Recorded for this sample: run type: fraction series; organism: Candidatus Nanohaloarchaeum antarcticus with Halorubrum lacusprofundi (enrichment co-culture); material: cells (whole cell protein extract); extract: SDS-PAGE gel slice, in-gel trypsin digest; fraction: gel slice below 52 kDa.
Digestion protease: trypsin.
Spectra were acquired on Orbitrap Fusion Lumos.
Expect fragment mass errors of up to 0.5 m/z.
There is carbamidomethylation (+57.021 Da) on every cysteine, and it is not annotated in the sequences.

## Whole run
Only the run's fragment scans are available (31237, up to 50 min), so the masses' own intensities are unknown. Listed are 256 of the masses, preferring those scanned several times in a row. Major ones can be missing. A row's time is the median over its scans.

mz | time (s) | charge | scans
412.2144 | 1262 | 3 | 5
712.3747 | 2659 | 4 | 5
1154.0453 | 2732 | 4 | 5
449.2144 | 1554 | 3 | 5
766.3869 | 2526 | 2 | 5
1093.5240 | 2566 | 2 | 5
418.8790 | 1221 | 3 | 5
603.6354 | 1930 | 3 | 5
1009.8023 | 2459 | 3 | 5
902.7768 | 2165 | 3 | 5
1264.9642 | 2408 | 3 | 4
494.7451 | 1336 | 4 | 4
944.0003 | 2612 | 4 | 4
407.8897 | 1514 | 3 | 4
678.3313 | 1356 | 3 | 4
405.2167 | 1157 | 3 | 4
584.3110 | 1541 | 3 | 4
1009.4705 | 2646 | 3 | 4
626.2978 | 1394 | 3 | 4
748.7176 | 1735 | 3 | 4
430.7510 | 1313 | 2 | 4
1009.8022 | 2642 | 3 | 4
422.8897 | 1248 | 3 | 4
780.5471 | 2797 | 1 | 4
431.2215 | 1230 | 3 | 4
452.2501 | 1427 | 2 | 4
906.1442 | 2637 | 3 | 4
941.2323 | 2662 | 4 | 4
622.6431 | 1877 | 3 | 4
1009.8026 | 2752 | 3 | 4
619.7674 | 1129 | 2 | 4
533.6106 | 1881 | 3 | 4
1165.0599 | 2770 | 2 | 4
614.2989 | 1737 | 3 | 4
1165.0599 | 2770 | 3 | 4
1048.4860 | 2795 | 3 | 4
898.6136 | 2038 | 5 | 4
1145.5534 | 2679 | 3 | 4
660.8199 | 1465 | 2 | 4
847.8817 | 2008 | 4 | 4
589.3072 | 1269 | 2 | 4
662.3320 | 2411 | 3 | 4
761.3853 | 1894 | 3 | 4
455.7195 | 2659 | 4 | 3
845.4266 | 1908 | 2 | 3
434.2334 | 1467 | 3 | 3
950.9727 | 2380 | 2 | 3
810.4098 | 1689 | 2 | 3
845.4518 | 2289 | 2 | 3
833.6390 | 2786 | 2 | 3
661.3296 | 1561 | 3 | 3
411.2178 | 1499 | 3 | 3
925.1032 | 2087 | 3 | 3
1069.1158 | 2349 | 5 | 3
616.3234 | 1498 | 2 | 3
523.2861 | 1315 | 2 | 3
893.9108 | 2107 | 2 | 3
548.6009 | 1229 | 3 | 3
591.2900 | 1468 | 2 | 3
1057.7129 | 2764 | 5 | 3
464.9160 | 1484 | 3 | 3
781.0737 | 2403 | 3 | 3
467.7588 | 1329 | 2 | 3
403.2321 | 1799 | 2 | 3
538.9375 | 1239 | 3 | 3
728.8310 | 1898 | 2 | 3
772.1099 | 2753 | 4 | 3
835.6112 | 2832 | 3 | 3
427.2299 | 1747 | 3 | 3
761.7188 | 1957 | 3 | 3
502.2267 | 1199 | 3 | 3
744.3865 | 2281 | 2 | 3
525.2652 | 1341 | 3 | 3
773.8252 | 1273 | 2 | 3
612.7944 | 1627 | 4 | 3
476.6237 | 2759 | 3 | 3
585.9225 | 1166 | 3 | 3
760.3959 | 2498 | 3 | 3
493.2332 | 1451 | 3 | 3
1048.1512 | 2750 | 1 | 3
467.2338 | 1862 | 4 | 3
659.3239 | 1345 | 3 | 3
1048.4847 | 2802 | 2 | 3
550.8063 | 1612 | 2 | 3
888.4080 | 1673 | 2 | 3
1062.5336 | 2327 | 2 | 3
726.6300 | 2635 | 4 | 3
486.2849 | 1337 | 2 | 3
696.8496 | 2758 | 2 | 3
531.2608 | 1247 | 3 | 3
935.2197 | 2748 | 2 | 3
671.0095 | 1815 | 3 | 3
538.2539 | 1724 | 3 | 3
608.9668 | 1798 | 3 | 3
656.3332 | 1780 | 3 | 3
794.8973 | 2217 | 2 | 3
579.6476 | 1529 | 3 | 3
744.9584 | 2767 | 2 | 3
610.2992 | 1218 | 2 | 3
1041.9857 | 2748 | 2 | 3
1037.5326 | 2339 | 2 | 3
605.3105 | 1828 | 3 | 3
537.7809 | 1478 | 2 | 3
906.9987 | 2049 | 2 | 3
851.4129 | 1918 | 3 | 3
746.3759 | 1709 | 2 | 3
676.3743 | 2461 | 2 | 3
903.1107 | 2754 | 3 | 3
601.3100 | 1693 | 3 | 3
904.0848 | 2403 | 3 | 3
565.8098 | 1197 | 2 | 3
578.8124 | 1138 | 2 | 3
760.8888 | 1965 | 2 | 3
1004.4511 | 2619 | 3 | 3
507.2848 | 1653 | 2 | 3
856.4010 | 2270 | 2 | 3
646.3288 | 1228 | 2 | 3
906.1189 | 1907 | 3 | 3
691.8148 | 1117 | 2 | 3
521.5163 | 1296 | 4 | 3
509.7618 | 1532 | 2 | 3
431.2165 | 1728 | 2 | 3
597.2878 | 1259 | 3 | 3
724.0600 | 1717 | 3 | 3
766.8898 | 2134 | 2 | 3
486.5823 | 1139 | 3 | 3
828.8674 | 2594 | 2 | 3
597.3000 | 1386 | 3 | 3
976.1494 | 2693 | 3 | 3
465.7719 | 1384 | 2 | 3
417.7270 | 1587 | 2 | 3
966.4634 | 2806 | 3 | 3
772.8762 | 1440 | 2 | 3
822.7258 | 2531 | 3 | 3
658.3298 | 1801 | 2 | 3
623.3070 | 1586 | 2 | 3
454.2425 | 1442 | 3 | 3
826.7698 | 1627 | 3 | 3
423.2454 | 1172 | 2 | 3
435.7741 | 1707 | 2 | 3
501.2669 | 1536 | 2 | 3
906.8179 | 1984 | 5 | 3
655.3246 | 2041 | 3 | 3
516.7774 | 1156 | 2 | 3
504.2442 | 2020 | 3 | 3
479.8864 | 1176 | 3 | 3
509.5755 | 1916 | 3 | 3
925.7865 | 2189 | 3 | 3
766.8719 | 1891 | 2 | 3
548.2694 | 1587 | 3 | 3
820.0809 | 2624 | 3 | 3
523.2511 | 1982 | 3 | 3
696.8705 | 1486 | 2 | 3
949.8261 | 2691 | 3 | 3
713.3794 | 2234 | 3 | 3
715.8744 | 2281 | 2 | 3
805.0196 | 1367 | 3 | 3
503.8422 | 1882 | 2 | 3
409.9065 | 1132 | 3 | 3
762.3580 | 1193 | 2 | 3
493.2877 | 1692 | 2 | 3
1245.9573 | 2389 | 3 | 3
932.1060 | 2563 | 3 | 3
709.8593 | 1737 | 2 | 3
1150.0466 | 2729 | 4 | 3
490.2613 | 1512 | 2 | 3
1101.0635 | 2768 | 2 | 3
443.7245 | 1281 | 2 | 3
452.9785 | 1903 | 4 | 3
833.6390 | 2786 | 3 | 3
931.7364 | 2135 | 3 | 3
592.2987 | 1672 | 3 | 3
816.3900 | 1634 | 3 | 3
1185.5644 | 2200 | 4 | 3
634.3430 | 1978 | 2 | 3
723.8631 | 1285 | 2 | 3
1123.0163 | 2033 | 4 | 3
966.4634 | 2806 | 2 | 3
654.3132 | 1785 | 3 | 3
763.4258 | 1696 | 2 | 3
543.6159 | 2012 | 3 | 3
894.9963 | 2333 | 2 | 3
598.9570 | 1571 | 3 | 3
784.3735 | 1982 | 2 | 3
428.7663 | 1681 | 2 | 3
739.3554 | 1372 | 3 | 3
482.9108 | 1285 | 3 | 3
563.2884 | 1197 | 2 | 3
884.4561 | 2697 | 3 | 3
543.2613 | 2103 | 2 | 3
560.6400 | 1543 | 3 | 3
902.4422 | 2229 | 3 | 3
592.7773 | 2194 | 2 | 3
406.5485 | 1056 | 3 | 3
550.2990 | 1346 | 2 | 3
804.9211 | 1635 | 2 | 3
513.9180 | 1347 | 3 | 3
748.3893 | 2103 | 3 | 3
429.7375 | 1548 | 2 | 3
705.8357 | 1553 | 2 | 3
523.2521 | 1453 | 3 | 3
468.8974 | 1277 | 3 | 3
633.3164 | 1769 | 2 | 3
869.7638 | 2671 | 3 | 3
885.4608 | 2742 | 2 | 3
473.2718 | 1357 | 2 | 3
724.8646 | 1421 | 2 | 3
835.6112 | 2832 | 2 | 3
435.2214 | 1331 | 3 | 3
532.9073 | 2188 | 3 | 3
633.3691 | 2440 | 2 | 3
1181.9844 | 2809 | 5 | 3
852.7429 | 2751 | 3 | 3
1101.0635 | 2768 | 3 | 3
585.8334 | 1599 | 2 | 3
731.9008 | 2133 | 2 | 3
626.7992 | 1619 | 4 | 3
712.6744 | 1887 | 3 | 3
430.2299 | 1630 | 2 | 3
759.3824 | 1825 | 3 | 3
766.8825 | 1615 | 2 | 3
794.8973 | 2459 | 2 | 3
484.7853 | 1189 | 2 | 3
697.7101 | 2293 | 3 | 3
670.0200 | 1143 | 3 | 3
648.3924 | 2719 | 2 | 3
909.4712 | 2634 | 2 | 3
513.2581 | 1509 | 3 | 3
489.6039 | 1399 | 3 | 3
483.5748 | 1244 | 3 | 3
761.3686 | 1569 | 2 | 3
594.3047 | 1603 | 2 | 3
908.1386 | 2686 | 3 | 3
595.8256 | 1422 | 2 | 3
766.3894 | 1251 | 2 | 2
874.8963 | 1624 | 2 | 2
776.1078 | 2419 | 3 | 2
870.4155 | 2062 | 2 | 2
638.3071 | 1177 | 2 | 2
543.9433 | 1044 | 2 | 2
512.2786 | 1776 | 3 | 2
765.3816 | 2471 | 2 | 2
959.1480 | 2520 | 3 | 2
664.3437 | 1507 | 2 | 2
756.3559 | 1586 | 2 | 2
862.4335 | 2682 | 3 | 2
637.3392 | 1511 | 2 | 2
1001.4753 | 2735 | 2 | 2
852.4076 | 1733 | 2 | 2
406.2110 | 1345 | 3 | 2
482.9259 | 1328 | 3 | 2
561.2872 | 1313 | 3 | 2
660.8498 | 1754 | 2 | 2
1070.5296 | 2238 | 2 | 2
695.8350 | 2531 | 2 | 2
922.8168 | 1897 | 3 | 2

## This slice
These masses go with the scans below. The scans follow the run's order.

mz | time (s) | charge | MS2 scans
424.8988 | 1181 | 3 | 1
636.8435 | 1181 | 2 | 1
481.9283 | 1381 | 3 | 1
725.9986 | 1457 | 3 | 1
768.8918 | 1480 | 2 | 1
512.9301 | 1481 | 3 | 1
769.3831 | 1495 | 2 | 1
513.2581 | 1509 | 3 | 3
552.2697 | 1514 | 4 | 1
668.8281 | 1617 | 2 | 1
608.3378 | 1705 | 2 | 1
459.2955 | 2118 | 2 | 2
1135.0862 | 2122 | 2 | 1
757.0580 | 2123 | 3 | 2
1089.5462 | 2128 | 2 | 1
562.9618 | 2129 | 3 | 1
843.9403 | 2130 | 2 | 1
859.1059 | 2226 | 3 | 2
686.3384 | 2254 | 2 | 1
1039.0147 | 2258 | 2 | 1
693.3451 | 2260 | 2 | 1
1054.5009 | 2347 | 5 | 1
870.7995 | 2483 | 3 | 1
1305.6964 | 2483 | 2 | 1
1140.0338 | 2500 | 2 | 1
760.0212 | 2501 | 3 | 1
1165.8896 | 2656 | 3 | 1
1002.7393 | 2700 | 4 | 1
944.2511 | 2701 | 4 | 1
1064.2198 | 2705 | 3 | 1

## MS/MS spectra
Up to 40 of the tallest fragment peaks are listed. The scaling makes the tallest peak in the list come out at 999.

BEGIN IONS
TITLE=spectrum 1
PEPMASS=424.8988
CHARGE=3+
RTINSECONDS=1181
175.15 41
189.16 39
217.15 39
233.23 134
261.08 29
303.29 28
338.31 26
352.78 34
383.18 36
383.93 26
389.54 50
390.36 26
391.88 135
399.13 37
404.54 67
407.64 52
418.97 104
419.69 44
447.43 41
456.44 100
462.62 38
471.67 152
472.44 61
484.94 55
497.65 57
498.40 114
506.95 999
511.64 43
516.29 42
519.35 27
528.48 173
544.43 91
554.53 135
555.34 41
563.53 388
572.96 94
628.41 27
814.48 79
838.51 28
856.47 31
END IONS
Labelled peaks: 175.15 (y1); 233.23 (a2); 261.08 (b2); 391.88 (y6^2); 407.64 (b7^2); 418.97 (prec-H2O^3); 456.44 (y7^2); 471.67 (b8^2); 498.40 (y4-H2O or y8-NH3^2); 506.95 (y8^2); 516.29 (y4); 554.53 (y9-H2O^2); 563.53 (y9^2); 814.48 (b7)
Putative peptide: FLTEHEGKRR (near certain, 99%)

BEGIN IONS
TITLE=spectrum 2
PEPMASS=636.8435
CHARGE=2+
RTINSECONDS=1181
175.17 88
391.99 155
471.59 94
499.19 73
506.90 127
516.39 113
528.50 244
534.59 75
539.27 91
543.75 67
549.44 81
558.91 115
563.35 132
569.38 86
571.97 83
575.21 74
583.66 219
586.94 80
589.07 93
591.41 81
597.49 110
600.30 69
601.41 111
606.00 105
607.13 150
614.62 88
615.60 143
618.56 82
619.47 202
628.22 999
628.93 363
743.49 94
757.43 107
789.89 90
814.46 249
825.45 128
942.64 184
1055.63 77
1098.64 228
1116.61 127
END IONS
Same neutral mass as scan 1, at another charge and at about the same time. The peaks in common include that scan's b7, y1, y4, y6^2, y8^2 and y9^2.
Labelled peaks: 175.17 (y1); 391.99 (y6^2); 506.90 (y8^2); 516.39 (y4); 563.35 (y9^2); 600.30 (a5); 628.22 (prec-H2O^2); 757.43 (b6); 814.46 (b7); 942.64 (b8); 1098.64 (b9)
Putative peptide: FLTEHEGKRR (near certain, 99%)

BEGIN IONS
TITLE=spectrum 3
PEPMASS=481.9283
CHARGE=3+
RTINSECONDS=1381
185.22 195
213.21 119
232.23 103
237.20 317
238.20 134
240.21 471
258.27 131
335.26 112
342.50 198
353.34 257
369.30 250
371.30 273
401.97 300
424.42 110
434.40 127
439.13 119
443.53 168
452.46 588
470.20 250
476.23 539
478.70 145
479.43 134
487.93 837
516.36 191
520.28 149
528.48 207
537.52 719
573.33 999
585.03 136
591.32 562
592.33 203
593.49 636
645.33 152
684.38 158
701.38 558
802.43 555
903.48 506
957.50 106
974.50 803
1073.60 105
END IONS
Labelled peaks: 185.22 (y3^2); 232.23 (y2); 240.21 (b2-H2O); 258.27 (b2); 353.34 (b3-H2O); 369.30 (y3); 371.30 (b3); 401.97 (y7^2); 439.13 (y12^3); 452.46 (y8^2); 470.20 (b4); 476.23 (prec-H2O^3); 487.93 (y9^2); 516.36 (y4); 528.48 (y10-H2O^2); 537.52 (y10^2); 573.33 (y5); 585.03 (y11-H2O^2); 684.38 (y6-NH3); 701.38 (y6); 802.43 (y7); 903.48 (y8); 957.50 (y9-NH3); 974.50 (y9); 1073.60 (y10)
Putative peptide: EKIVATTQGFHGR (near certain, 99%)

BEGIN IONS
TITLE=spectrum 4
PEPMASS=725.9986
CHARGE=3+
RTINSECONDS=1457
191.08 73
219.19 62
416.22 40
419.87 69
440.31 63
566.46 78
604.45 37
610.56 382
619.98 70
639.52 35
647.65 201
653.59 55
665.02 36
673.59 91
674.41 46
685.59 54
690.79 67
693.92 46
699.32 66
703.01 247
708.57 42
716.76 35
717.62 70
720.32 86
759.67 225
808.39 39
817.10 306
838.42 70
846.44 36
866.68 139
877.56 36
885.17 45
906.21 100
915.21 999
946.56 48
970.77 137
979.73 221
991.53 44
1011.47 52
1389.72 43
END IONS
Labelled peaks: 191.08 (a2); 219.19 (b2); 419.87 (y7^2); 440.31 (y3); 566.46 (y9^2); 610.56 (y16^3); 647.65 (y17-H2O^3); 653.59 (y17^3); 693.92 (y12-H2O^2); 703.01 (y12^2); 720.32 (prec-H2O^3); 759.67 (y13^2); 817.10 (y14^2); 838.42 (y7); 866.68 (y15^2); 906.21 (y16-H2O^2); 915.21 (y16^2); 970.77 (y17-H2O^2); 979.73 (y17^2)
Putative peptide: SMEPVDIGTDRHPGEDQHR (near certain, 99%)

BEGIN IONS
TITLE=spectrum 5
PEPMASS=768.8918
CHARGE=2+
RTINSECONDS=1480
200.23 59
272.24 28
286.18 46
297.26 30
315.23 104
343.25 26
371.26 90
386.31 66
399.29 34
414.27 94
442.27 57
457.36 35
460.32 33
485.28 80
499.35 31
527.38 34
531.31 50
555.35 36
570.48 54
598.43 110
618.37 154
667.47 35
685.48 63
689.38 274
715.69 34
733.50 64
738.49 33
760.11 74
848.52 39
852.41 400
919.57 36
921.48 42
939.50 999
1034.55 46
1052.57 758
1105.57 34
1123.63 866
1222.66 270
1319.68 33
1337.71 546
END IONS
Labelled peaks: 200.23 (b2); 272.24 (y3-NH3); 297.26 (b3-H2O); 315.23 (b3); 386.31 (a4); 414.27 (b4); 442.27 (y5-H2O); 457.36 (a5); 460.32 (y5); 485.28 (b5); 531.31 (y6); 570.48 (a6); 598.43 (b6); 618.37 (y7); 667.47 (b7-H2O); 685.48 (b7); 689.38 (y8); 733.50 (y15^2); 760.11 (prec-H2O^2); 848.52 (b8); 852.41 (y9); 919.57 (b9); 921.48 (y10-H2O); 939.50 (y10); 1034.55 (y11-H2O); 1052.57 (y11); 1105.57 (y12-H2O); 1123.63 (y12); 1222.66 (y13); 1319.68 (y14-H2O); 1337.71 (y14)
Putative peptide: AKDVALSYASANGGGR (near certain, 99%)

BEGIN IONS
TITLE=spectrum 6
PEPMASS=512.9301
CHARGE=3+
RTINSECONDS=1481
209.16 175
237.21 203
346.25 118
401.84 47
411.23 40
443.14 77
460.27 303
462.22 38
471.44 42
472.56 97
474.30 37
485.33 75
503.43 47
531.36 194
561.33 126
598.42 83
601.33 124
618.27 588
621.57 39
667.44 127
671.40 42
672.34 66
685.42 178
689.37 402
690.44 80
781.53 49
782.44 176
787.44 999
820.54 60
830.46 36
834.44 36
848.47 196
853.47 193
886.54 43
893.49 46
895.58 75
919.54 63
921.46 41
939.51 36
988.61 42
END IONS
Same neutral mass as scan 5, at another charge and at about the same time. The peaks in common include scan 5's b7, b8, b9, y5, y6, y7, y8 and y10.
Labelled peaks: 346.25 (y4); 460.27 (y5); 485.33 (b5); 531.36 (y6); 598.42 (b6); 601.33 (y7-NH3); 618.27 (y7); 667.44 (b7-H2O); 671.40 (y8-H2O); 672.34 (y8-NH3); 685.42 (b7); 689.37 (y8); 690.44 (y8 M+1); 830.46 (b8-H2O); 834.44 (y9-H2O); 848.47 (b8); 919.54 (b9); 921.46 (y10-H2O); 939.51 (y10); 988.61 (b10-H2O)
Putative peptide: AKDVALSYASANGGGR (near certain, 99%)

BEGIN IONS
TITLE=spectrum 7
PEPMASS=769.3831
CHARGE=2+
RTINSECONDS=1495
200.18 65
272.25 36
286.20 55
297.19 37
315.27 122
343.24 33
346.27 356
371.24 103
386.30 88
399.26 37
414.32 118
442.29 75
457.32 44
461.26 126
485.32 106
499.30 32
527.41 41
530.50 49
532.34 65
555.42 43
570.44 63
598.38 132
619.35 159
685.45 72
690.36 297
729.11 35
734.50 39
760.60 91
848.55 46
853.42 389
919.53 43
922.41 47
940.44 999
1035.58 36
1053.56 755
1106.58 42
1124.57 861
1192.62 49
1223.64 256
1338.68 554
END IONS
Relative to scan 5, this peptide measures about 0.98 Da heavier. The peaks in common include scan 5's b2, b3, b4, b5, b6, b7, b8 and b9.
Labelled peaks: 200.18 (b2); 272.25 (y3-NH3); 297.19 (b3-H2O); 315.27 (b3); 346.27 (y4); 386.30 (a4); 414.32 (b4); 457.32 (a5); 461.26 (y5); 485.32 (b5); 527.41 (y11^2); 532.34 (y6); 570.44 (a6); 598.38 (b6); 619.35 (y7); 685.45 (b7); 690.36 (y8); 760.60 (prec-H2O^2); 848.55 (b8); 853.42 (y9); 919.53 (b9); 922.41 (y10-H2O); 940.44 (y10); 1035.58 (y11-H2O); 1053.56 (y11); 1106.58 (y12-H2O); 1124.57 (y12); 1192.62 (b12); 1223.64 (y13); 1338.68 (y14)
Putative peptide: AKDVALSYASAN[Deamidated]GGGR (near certain, 99%)

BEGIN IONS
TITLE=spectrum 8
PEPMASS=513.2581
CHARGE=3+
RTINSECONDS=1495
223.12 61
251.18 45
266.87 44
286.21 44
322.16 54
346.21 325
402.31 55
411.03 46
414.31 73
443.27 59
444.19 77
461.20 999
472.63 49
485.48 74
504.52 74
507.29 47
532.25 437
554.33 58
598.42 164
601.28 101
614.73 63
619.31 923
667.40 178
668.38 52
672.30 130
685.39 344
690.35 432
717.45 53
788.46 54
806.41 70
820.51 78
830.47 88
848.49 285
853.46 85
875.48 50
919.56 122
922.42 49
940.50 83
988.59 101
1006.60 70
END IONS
Same neutral mass as scan 7, in a different charge state and at about the same time. Shared peaks include that scan's b9, y4, y5, y6, y7, y8, y9 and y10.
Labelled peaks: 266.87 (y6^2); 346.21 (y4); 414.31 (b4); 443.27 (y5-H2O); 444.19 (y5-NH3); 461.20 (y5); 532.25 (y6); 598.42 (b6); 601.28 (y7-H2O); 619.31 (y7); 667.40 (b7-H2O); 672.30 (y8-H2O); 685.39 (b7); 690.35 (y8); 830.47 (b8-H2O); 848.49 (b8); 853.46 (y9); 919.56 (b9); 922.42 (y10-H2O); 940.50 (y10); 988.59 (b10-H2O); 1006.60 (b10)
Putative peptide: AKDVALSYASAN[Deamidated]GGGR (near certain, 99%)

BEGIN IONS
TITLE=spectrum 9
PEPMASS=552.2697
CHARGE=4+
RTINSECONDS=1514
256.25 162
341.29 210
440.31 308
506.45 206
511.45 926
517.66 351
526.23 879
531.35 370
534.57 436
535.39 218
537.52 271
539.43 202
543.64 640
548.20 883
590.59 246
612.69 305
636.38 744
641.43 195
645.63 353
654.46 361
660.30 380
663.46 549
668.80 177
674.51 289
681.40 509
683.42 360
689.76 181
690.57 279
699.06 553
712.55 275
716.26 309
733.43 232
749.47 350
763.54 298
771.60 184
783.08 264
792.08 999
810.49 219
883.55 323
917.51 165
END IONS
Labelled peaks: 256.25 (y4^2); 341.29 (y6^2); 440.31 (y3); 511.45 (y4); 539.43 (b5); 548.20 (prec-H2O^4); 590.59 (y16^3); 612.69 (b11^2); 636.38 (y17^3); 663.46 (b12^2 or y6-H2O); 674.51 (y18^3); 681.40 (y6); 699.06 (b13^2); 712.55 (y19^3); 763.54 (b14^2); 783.08 (b15-H2O^2); 792.08 (b15^2); 810.49 (y7)
Putative peptide: ANDHTERVVSDTAEGIAHQR (near certain, 99%)

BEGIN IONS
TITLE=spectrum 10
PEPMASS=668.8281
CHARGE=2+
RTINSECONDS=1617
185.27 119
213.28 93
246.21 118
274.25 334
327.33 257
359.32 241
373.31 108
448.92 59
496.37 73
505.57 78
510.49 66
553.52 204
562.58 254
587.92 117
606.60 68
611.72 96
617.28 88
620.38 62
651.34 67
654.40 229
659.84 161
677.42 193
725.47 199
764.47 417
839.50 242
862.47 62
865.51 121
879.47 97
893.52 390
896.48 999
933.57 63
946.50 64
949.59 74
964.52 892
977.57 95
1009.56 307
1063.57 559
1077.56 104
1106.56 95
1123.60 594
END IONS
Labelled peaks: 246.21 (a2); 274.25 (b2); 373.31 (b3); 620.38 (y6); 659.84 (prec-H2O^2); 677.42 (y7); 764.47 (y8); 893.52 (y9); 946.50 (y10-H2O); 964.52 (y10); 1063.57 (y11)
Putative peptide: SWVAESGSVSATR (near certain, 99%)

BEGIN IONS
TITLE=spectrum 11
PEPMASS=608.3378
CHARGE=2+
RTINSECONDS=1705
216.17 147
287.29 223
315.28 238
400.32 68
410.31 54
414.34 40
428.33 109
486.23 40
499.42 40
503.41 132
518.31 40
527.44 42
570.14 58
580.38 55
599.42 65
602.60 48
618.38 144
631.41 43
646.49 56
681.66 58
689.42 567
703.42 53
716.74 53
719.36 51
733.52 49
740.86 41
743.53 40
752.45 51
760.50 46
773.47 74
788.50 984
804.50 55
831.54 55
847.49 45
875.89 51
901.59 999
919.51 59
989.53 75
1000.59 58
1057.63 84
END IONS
Labelled peaks: 216.17 (b3); 287.29 (a4); 315.28 (b4); 400.32 (a5); 410.31 (b5-H2O); 428.33 (b5); 499.42 (a6); 503.41 (y4); 527.44 (b6); 580.38 (b7-H2O); 599.42 (prec-H2O^2); 618.38 (y5); 689.42 (y6); 788.50 (y7); 901.59 (y8); 1000.59 (y9); 1057.63 (y10)
Putative peptide: TGGVIVADNITR (near certain, 99%)

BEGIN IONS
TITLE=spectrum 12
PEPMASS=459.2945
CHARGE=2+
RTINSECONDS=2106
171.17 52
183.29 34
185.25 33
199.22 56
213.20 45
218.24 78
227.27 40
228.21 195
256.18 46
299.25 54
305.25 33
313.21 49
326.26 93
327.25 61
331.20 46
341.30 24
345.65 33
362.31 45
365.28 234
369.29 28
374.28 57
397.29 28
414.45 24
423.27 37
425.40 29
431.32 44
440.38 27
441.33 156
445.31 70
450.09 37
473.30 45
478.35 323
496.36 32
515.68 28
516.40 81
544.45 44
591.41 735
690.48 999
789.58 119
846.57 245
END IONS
Labelled peaks: 218.24 (y2); 228.21 (b3); 299.25 (a4); 327.25 (b4); 365.28 (y3); 440.38 (b5); 478.35 (y4); 591.41 (y5); 690.48 (y6); 789.58 (y7); 846.57 (y8)
Putative peptide: AGVVILFAK (near certain, 99%)

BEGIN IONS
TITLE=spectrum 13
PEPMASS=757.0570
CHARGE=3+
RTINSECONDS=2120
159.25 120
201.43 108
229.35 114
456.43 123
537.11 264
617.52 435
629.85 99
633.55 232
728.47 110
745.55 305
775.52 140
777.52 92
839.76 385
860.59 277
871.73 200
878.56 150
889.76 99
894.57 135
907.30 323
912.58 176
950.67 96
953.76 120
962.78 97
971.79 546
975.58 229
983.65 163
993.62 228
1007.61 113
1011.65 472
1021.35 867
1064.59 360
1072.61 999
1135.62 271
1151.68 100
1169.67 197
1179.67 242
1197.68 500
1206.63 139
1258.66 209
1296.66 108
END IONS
Labelled peaks: 159.25 (immonium W); 229.35 (b2 or b4^2); 537.11 (y9^2); 617.52 (y5); 629.85 (y10^2); 728.47 (y6-NH3); 745.55 (y6); 860.59 (y7); 871.73 (y14^2); 894.57 (b8-H2O); 907.30 (y15^2); 912.58 (b8); 962.78 (y16-H2O^2); 971.79 (y16^2); 975.58 (y8); 993.62 (b9-H2O); 1011.65 (b9); 1021.35 (y17^2); 1072.61 (y9); 1179.67 (b10-H2O); 1197.68 (b10); 1258.66 (y10)
Putative peptide: EVVEAVREVWPDDQPVFVR (near certain, 99%)

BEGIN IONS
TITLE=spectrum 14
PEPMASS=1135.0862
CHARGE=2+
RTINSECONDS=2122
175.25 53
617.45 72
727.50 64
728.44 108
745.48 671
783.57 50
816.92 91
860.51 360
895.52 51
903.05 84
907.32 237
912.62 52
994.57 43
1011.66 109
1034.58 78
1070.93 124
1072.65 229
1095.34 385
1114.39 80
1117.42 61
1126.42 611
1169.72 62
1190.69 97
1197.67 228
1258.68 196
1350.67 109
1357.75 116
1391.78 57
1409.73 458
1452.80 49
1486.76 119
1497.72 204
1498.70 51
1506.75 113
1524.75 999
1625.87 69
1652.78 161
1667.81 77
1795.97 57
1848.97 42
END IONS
The same neutral mass as scan 13, at another charge and at about the same time. The peaks in common include that scan's b9, b10, y5, y6, y7, y9, y10 and y15^2.
Labelled peaks: 175.25 (y1); 617.45 (y5); 727.50 (y6-H2O); 728.44 (y6-NH3); 745.48 (y6); 783.57 (b7); 860.51 (y7); 895.52 (b8-NH3); 907.32 (y15^2); 912.62 (b8); 994.57 (b9-NH3); 1011.66 (b9); 1070.93 (y18^2); 1072.65 (y9); 1126.42 (prec-H2O^2); 1169.72 (a10); 1197.67 (b10); 1258.68 (y10); 1357.75 (y11); 1391.78 (b12-H2O); 1409.73 (b12); 1486.76 (y12); 1506.75 (b13-H2O); 1524.75 (b13); 1625.87 (y13-NH3); 1652.78 (b14); 1795.97 (y15-NH3); 1848.97 (b16)
Putative peptide: EVVEAVREVWPDDQPVFVR (near certain, 99%)

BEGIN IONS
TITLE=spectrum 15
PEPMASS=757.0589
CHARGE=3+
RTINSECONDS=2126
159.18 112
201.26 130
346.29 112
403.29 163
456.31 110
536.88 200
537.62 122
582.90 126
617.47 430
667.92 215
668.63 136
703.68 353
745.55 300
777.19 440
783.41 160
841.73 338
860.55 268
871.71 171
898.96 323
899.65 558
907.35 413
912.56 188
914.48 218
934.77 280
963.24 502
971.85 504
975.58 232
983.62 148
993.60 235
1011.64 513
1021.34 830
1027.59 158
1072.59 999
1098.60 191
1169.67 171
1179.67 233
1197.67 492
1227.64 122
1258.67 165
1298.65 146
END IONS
The same neutral mass as scan 14, at another charge and at about the same time. Shared peaks include that scan's b9, b10, y5, y6, y7, y9, y10 and y15^2.
Labelled peaks: 159.18 (immonium W); 201.26 (a2); 403.29 (y3-H2O); 536.88 (y9^2); 617.47 (y5); 745.55 (y6); 783.41 (b7); 860.55 (y7); 871.71 (y14^2); 907.35 (y15^2); 912.56 (b8); 971.85 (y16^2); 975.58 (y8); 993.60 (b9-H2O); 1011.64 (b9); 1021.34 (y17^2); 1072.59 (y9); 1179.67 (b10-H2O); 1197.67 (b10); 1258.67 (y10)
Putative peptide: EVVEAVREVWPDDQPVFVR (near certain, 99%)

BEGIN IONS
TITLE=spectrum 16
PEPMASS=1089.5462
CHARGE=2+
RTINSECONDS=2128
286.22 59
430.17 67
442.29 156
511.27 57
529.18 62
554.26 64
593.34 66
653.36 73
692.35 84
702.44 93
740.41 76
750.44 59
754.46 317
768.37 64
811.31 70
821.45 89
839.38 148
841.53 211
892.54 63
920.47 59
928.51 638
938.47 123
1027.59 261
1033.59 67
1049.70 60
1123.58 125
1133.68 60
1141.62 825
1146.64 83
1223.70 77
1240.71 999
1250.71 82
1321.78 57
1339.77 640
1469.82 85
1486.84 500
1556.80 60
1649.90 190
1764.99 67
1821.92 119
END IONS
Labelled peaks: 286.22 (b3); 442.29 (y4); 511.27 (b6-H2O); 529.18 (b6); 692.35 (b7); 754.46 (y7); 811.31 (a8); 821.45 (b8-H2O); 839.38 (b8); 841.53 (y8); 920.47 (b9-H2O); 928.51 (y9); 938.47 (b9); 1027.59 (y10); 1123.58 (y11-H2O or a11); 1133.68 (b11-H2O); 1141.62 (y11); 1223.70 (y12-NH3); 1240.71 (y12); 1250.71 (b12); 1321.78 (y13-H2O); 1339.77 (y13); 1469.82 (y14-NH3); 1486.84 (y14); 1649.90 (y15); 1764.99 (y16); 1821.92 (y17)
Putative peptide: VADAGDYFVVNVSSPNTPGLR (near certain, 99%)

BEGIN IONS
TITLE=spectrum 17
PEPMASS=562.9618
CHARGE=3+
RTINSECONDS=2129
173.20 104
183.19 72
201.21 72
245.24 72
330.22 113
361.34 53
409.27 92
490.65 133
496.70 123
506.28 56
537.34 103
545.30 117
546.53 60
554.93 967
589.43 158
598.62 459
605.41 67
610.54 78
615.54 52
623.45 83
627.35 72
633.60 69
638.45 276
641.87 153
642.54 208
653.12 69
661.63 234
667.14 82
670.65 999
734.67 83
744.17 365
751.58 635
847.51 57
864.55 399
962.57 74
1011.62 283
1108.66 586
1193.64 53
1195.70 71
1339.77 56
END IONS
Labelled peaks: 173.20 (a2); 183.19 (b2-H2O); 201.21 (b2); 245.24 (y2-NH3); 330.22 (b3-H2O); 409.27 (y3); 490.65 (y13-H2O^3 or y13-NH3^3); 496.70 (y13^3); 506.28 (y8^2); 537.34 (y4); 554.93 (y9^2); 589.43 (y10-H2O^2); 598.62 (y10^2); 638.45 (y5); 641.87 (y11^2); 661.63 (y12-H2O^2); 670.65 (y12^2); 744.17 (y13^2); 751.58 (y6); 847.51 (y7-NH3); 864.55 (y7); 1011.62 (y8); 1108.66 (y9); 1195.70 (y10); 1339.77 (y12)
Putative peptide: EAFGSSPFILTKFDK (near certain, 99%)

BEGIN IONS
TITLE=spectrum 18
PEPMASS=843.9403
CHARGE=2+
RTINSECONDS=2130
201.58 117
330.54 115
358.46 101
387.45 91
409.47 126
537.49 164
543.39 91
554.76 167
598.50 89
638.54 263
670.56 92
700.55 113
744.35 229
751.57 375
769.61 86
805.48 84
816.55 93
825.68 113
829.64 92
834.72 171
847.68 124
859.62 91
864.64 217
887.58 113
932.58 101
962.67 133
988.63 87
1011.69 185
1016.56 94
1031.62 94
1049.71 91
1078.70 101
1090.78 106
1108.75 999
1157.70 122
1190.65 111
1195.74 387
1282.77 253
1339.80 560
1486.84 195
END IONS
Same neutral mass as scan 17, at another charge and at about the same time. The peaks in common include scan 17's y7, y8, y9, y10, y10^2, y12, y12^2 and y13^2.
Labelled peaks: 409.47 (y3); 537.49 (y4); 598.50 (y10^2); 638.54 (y5); 670.56 (y12^2); 744.35 (y13^2); 751.57 (y6); 805.48 (b8-H2O); 847.68 (y7-NH3); 864.64 (y7); 1011.69 (y8); 1031.62 (b10-H2O); 1049.71 (b10); 1090.78 (y9-H2O); 1108.75 (y9); 1195.74 (y10); 1282.77 (y11); 1339.80 (y12); 1486.84 (y13)
Putative peptide: EAFGSSPFILTKFDK (near certain, 99%)

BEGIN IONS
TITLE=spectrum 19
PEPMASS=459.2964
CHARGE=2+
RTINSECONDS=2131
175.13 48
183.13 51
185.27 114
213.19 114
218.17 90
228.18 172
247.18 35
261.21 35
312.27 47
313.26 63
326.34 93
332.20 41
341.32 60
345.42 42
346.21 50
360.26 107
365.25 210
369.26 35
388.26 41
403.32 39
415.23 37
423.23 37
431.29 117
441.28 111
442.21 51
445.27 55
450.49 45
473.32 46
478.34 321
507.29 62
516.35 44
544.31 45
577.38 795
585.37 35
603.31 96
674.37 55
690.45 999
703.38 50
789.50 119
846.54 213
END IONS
Same precursor as scan 12 and at about the same time. Recurring here: that scan's b3, y2, y3, y4, y6, y7 and y8.
Labelled peaks: 218.17 (y2); 228.18 (b3); 365.25 (y3); 450.49 (prec-H2O^2); 478.34 (y4); 690.45 (y6); 789.50 (y7); 846.54 (y8)
Putative peptide: AGVVILFAK (very likely, 90%); else AGVIVLFAK (long shot, 10%)
The peaks leave doubt about the order of one residue pair.

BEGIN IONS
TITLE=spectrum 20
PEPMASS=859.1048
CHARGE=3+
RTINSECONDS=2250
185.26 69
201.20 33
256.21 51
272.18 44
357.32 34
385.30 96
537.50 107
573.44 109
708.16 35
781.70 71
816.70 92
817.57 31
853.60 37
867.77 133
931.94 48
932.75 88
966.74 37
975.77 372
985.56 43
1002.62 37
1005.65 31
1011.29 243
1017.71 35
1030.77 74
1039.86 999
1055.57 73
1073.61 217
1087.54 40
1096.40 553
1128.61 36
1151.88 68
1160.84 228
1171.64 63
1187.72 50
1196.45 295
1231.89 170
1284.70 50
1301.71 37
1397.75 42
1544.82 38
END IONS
Labelled peaks: 185.26 (b2); 256.21 (b3); 385.30 (b4); 537.50 (y10^2); 573.44 (y4); 708.16 (y13^2); 781.70 (y14^2); 867.77 (y16^2); 931.94 (y17^2); 966.74 (y18-H2O^2); 975.77 (y18^2); 985.56 (y9-NH3); 1002.62 (y9); 1011.29 (y19^2); 1030.77 (y20-H2O^2); 1039.86 (y20^2); 1055.57 (y10-H2O); 1073.61 (y10); 1096.40 (y21^2); 1151.88 (y22-H2O^2); 1160.84 (y22^2); 1171.64 (y11-NH3); 1196.45 (y23^2); 1231.89 (y24^2); 1284.70 (y12-NH3); 1301.71 (y12); 1397.75 (y13-NH3); 1544.82 (y14-NH3)
Putative peptide: IAAELGASETAFLLDAGEGADERLR (near certain, 99%)

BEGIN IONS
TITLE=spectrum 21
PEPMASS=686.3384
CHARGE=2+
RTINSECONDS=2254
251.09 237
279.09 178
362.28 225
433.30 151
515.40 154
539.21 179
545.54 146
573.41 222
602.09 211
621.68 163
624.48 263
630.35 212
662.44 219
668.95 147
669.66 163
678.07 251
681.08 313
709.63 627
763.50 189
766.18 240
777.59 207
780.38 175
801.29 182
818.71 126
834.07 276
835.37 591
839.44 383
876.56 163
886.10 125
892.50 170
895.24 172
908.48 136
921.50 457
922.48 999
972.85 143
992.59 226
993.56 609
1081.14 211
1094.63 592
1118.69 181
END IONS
Labelled peaks: 251.09 (a2); 279.09 (b2); 362.28 (b3-H2O); 433.30 (b4-H2O); 573.41 (y4); 630.35 (y5); 777.59 (y6); 921.50 (y8); 992.59 (y9); 993.56 (b10-H2O)
Putative peptide: DYTASGFGIVWR (near certain, 99%)

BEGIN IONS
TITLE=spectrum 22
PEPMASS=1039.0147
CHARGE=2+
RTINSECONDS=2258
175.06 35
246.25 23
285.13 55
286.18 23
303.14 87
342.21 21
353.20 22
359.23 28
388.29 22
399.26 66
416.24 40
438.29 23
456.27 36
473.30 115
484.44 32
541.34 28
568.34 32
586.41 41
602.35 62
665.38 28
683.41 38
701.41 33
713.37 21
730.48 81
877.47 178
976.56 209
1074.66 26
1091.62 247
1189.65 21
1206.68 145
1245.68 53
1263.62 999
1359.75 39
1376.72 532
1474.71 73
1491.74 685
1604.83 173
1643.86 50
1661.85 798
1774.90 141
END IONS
Labelled peaks: 246.25 (y2); 285.13 (b3-H2O); 303.14 (b3); 342.21 (y3-NH3); 359.23 (y3); 388.29 (a4); 399.26 (b4-NH3); 416.24 (b4); 473.30 (b5 or y4); 568.34 (b6-H2O); 586.41 (b6); 602.35 (y5); 683.41 (b7-H2O); 701.41 (b7); 713.37 (y6-NH3); 730.48 (y6); 877.47 (y7); 976.56 (y8); 1074.66 (y9-NH3); 1091.62 (y9); 1189.65 (y10-NH3); 1206.68 (y10); 1245.68 (y11-H2O); 1263.62 (y11); 1359.75 (y12-NH3); 1376.72 (y12); 1474.71 (y13-NH3); 1491.74 (y13); 1604.83 (y14); 1643.86 (y15-H2O); 1661.85 (y15); 1774.90 (y16)
Putative peptide: SSQIGLDIGDDVFQENLAR (near certain, 99%)

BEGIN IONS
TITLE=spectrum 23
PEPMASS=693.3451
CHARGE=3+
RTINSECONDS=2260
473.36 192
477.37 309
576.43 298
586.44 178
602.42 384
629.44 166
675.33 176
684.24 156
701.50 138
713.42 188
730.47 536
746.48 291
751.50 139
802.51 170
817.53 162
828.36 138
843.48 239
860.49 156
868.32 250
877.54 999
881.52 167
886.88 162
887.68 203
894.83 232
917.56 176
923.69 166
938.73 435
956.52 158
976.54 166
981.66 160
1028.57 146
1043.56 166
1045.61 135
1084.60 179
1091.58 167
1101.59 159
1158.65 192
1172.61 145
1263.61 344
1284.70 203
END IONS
Labelled peaks: 473.36 (y4 or b5); 586.44 (b6); 602.42 (y5); 701.50 (b7); 713.42 (y6-NH3); 730.47 (y6); 746.48 (y13^2); 877.54 (y7); 976.54 (y8); 1084.60 (b11-NH3); 1091.58 (y9); 1101.59 (b11); 1263.61 (y11)
Putative peptide: SSQIGLDIGDDVFQENLAR isolated at M+1 (near certain, 99%)

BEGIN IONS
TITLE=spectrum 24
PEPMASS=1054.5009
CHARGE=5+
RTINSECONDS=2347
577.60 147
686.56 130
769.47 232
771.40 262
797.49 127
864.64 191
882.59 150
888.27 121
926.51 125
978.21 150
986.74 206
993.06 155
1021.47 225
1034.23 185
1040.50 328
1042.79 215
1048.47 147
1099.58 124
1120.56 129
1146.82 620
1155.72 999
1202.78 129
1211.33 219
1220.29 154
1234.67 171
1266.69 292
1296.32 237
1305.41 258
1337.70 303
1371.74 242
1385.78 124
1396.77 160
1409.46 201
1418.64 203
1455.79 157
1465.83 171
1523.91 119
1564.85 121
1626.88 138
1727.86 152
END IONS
Labelled peaks: -
Putative peptide: no confident match

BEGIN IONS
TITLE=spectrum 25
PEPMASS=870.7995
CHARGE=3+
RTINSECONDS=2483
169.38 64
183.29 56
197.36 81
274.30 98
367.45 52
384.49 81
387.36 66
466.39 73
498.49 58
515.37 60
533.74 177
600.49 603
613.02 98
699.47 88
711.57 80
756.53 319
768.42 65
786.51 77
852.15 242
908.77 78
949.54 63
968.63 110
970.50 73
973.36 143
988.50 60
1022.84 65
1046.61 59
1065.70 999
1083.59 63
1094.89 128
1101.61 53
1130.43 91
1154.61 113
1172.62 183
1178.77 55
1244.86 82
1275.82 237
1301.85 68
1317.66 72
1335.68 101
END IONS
Labelled peaks: 274.30 (b3); 466.39 (b5-H2O); 533.74 (y10^2); 600.49 (y5); 699.47 (y6); 756.53 (y7); 968.63 (y9); 970.50 (b10-H2O); 988.50 (b10); 1065.70 (y10); 1083.59 (b11-H2O); 1101.61 (b11); 1154.61 (b12-H2O); 1172.62 (b12); 1178.77 (y11); 1275.82 (y12); 1317.66 (b13-H2O); 1335.68 (b13)
Putative peptide: SADLPNMTASLAYPIPVIGVPVQEK (likely, 70%); else SADLPNMTASIAYPLPVIGVPVQEK (long shot, 25%)
I/L variants: identical fragment masses.

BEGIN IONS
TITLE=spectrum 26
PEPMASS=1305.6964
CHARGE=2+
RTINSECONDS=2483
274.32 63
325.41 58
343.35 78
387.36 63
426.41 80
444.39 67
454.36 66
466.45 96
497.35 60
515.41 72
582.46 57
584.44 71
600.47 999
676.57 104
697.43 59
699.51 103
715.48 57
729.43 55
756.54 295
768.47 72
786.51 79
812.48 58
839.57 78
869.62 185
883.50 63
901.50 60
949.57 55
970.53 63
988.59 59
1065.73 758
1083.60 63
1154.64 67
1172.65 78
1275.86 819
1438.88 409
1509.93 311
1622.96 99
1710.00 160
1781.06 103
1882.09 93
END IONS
Labelled peaks: 274.32 (b3); 466.45 (b5-H2O); 582.46 (y5-H2O); 600.47 (y5); 699.51 (y6); 729.43 (b7); 756.54 (y7); 812.48 (b8-H2O); 869.62 (y8); 883.50 (b9-H2O); 901.50 (b9); 970.53 (b10-H2O); 988.59 (b10); 1065.73 (y10); 1083.60 (b11-H2O); 1154.64 (b12-H2O); 1172.65 (b12); 1275.86 (y12); 1438.88 (y13); 1509.93 (y14); 1622.96 (y15); 1710.00 (y16); 1781.06 (y17); 1882.09 (y18)
Putative peptide: SADLPNMTASLAYPIPVIGVPVQEK (likely, 70%); else SADLPNMTASIAYPLPVIGVPVQEK (long shot, 25%)
I/L variants: identical fragment masses.

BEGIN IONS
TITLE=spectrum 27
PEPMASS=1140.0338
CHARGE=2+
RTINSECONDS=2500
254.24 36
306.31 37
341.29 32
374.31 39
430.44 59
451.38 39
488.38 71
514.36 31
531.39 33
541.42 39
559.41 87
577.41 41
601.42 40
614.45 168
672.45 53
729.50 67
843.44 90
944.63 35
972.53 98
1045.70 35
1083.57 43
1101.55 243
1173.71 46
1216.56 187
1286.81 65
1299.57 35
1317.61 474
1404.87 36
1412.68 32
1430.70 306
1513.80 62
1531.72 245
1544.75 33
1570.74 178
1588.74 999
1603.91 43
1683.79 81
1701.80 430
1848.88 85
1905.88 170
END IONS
Labelled peaks: 254.24 (b3-H2O); 430.44 (b5); 451.38 (y3); 559.41 (b6-H2O); 577.41 (b6); 614.45 (y4); 672.45 (b7-H2O); 843.44 (y6); 972.53 (y7); 1045.70 (b11-NH3); 1083.57 (y8-H2O); 1101.55 (y8); 1216.56 (y9); 1299.57 (y10-H2O); 1317.61 (y10); 1412.68 (y11-H2O); 1430.70 (y11); 1513.80 (y12-H2O); 1531.72 (y12); 1570.74 (y13-H2O); 1588.74 (y13); 1683.79 (y14-H2O); 1701.80 (y14); 1848.88 (y15); 1905.88 (y16)
Putative peptide: ASLTGFLGTLTDEENDYFER isolated at M+1 (near certain, 99%)

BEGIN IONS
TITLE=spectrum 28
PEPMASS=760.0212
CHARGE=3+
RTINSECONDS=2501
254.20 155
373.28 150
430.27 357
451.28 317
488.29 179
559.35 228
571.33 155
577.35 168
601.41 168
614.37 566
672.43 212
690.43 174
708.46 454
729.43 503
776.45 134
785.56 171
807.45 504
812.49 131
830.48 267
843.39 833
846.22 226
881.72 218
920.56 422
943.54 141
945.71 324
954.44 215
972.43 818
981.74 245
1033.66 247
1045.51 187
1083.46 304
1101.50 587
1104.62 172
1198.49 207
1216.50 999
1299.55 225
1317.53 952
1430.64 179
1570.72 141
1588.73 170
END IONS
Labelled peaks: 254.20 (b3-H2O); 373.28 (b4); 430.27 (b5); 451.28 (y3); 559.35 (b6-H2O); 577.35 (b6); 614.37 (y4); 672.43 (b7-H2O); 690.43 (b7); 729.43 (y5); 830.48 (b9-H2O); 843.39 (y6); 943.54 (b10-H2O); 954.44 (y7-H2O); 972.43 (y7); 1083.46 (y8-H2O); 1101.50 (y8); 1198.49 (y9-H2O); 1216.50 (y9); 1299.55 (y10-H2O); 1317.53 (y10); 1430.64 (y11); 1570.72 (y13-H2O); 1588.73 (y13)
Putative peptide: ASLTGFLGTLTDEENDYFER (near certain, 99%)

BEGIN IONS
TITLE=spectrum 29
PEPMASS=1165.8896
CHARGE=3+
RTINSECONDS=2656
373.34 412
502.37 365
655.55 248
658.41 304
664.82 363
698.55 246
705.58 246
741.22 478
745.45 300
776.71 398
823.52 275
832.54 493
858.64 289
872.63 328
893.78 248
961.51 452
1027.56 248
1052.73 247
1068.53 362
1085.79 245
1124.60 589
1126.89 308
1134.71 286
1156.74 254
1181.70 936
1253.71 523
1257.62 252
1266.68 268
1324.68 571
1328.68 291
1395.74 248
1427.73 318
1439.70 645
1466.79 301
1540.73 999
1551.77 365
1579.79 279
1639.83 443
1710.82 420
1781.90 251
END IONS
Labelled peaks: 373.34 (y3); 502.37 (y4); 658.41 (y6); 705.58 (b14^2); 745.45 (y7); 832.54 (y8); 893.78 (b18^2); 961.51 (y9); 1068.53 (b11); 1124.60 (y10); 1181.70 (b12); 1253.71 (y11); 1324.68 (y12); 1439.70 (y13); 1540.73 (y14); 1551.77 (b16); 1639.83 (y15); 1710.82 (y16); 1781.90 (y17)
Putative peptide: WIGMPVAAGANLPMAAYAAVTDAEYESSGVEPTR (near certain, 99%)

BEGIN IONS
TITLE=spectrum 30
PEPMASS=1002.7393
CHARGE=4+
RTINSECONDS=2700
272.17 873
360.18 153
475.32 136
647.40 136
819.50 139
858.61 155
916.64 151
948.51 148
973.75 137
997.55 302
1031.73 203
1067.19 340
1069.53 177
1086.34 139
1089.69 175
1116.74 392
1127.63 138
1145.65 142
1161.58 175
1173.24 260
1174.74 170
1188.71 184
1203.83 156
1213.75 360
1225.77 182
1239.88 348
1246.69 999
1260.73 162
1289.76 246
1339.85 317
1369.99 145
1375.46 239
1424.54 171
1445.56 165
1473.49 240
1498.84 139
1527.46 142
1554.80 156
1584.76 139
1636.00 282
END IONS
Labelled peaks: 272.17 (y2); 1031.73 (y10-NH3); 1127.63 (b33^3); 1161.58 (b11); 1174.74 (y23^2); 1246.69 (b37^3); 1260.73 (b12); 1424.54 (y28^2)
Putative peptide: VPDGVTDADQYVADITNADAVREAMEGVGAVIHLAGDPR (toss-up, 60%); else anything else (toss-up, 40%)

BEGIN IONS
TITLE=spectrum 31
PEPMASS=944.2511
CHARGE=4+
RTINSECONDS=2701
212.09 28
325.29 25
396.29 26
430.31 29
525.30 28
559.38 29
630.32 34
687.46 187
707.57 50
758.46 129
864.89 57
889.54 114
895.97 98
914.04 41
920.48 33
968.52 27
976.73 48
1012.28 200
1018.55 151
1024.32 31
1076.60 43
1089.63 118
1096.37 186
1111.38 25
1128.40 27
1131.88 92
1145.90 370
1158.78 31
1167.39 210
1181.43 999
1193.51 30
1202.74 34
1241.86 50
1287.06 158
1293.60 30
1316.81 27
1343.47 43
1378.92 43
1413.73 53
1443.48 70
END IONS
Labelled peaks: 430.31 (y4); 559.38 (y5); 630.32 (y6); 687.46 (y7); 758.46 (y8); 889.54 (y9); 895.97 (b26^3); 976.73 (b18^2); 1012.28 (b19^2); 1018.55 (y10); 1089.63 (y11); 1096.37 (b21^2); 1145.90 (b22^2); 1181.43 (b23^2); 1287.06 (b25^2); 1316.81 (y13); 1343.47 (b26^2); 1378.92 (b27^2); 1413.73 (y14); 1443.48 (b28^2)
Putative peptide: VVDLAAERDALAETIDRIAPAVAPNLAEMAGAELAAR (very likely, 90%)

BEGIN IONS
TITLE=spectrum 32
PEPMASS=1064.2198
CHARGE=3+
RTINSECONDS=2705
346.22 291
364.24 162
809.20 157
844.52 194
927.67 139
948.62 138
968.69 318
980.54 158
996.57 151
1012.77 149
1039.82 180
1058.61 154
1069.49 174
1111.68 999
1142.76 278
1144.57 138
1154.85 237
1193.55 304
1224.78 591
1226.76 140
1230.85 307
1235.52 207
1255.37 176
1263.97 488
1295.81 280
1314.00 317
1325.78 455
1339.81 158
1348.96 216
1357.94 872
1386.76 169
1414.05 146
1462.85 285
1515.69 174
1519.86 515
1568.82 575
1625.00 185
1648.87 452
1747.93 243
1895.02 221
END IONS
Labelled peaks: 346.22 (b3-H2O); 364.24 (b3); 844.52 (y8); 996.57 (y10-H2O); 1012.77 (y19^2); 1058.61 (prec-H2O^3); 1069.49 (y20^2); 1111.68 (y11); 1142.76 (y21^2); 1224.78 (y12); 1235.52 (y24^2); 1263.97 (y25^2); 1314.00 (y26^2); 1325.78 (y13); 1348.96 (y27-H2O^2); 1357.94 (y27^2); 1414.05 (y28^2); 1462.85 (y14); 1519.86 (y15); 1648.87 (y16); 1747.93 (y17); 1895.02 (y18)
Putative peptide: ISYISTGGGAFLEFVEGHTLPAVAVLEERGA (near certain, 99%)

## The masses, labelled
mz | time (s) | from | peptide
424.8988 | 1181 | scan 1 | FLTEHEGKRR
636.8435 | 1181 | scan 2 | FLTEHEGKRR
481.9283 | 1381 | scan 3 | EKIVATTQGFHGR
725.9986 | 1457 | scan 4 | SMEPVDIGTDRHPGEDQHR
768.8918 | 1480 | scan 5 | AKDVALSYASANGGGR
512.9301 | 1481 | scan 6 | AKDVALSYASANGGGR
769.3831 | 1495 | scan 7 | AKDVALSYASAN[Deamidated]GGGR
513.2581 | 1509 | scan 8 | AKDVALSYASAN[Deamidated]GGGR
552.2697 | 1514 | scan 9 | ANDHTERVVSDTAEGIAHQR
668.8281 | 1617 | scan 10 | SWVAESGSVSATR
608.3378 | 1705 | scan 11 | TGGVIVADNITR
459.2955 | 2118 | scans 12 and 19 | AGVVILFAK
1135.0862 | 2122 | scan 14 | EVVEAVREVWPDDQPVFVR
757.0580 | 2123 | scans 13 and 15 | EVVEAVREVWPDDQPVFVR
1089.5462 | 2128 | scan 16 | VADAGDYFVVNVSSPNTPGLR
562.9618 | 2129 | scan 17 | EAFGSSPFILTKFDK
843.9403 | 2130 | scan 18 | EAFGSSPFILTKFDK
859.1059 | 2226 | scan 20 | IAAELGASETAFLLDAGEGADERLR
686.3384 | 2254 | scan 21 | DYTASGFGIVWR
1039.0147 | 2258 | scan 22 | SSQIGLDIGDDVFQENLAR
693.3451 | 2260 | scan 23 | SSQIGLDIGDDVFQENLAR isolated at M+1
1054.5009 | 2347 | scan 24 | no label
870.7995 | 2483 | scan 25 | SADLPNMTASLAYPIPVIGVPVQEK (I or L uncertain)
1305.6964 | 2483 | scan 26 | SADLPNMTASLAYPIPVIGVPVQEK (I or L uncertain)
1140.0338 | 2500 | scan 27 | ASLTGFLGTLTDEENDYFER isolated at M+1
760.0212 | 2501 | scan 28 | ASLTGFLGTLTDEENDYFER
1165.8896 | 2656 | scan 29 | WIGMPVAAGANLPMAAYAAVTDAEYESSGVEPTR
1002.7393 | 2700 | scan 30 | VPDGVTDADQYVADITNADAVREAMEGVGAVIHLAGDPR (uncertain)
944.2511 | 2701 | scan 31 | VVDLAAERDALAETIDRIAPAVAPNLAEMAGAELAAR
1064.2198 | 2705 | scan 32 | ISYISTGGGAFLEFVEGHTLPAVAVLEERGA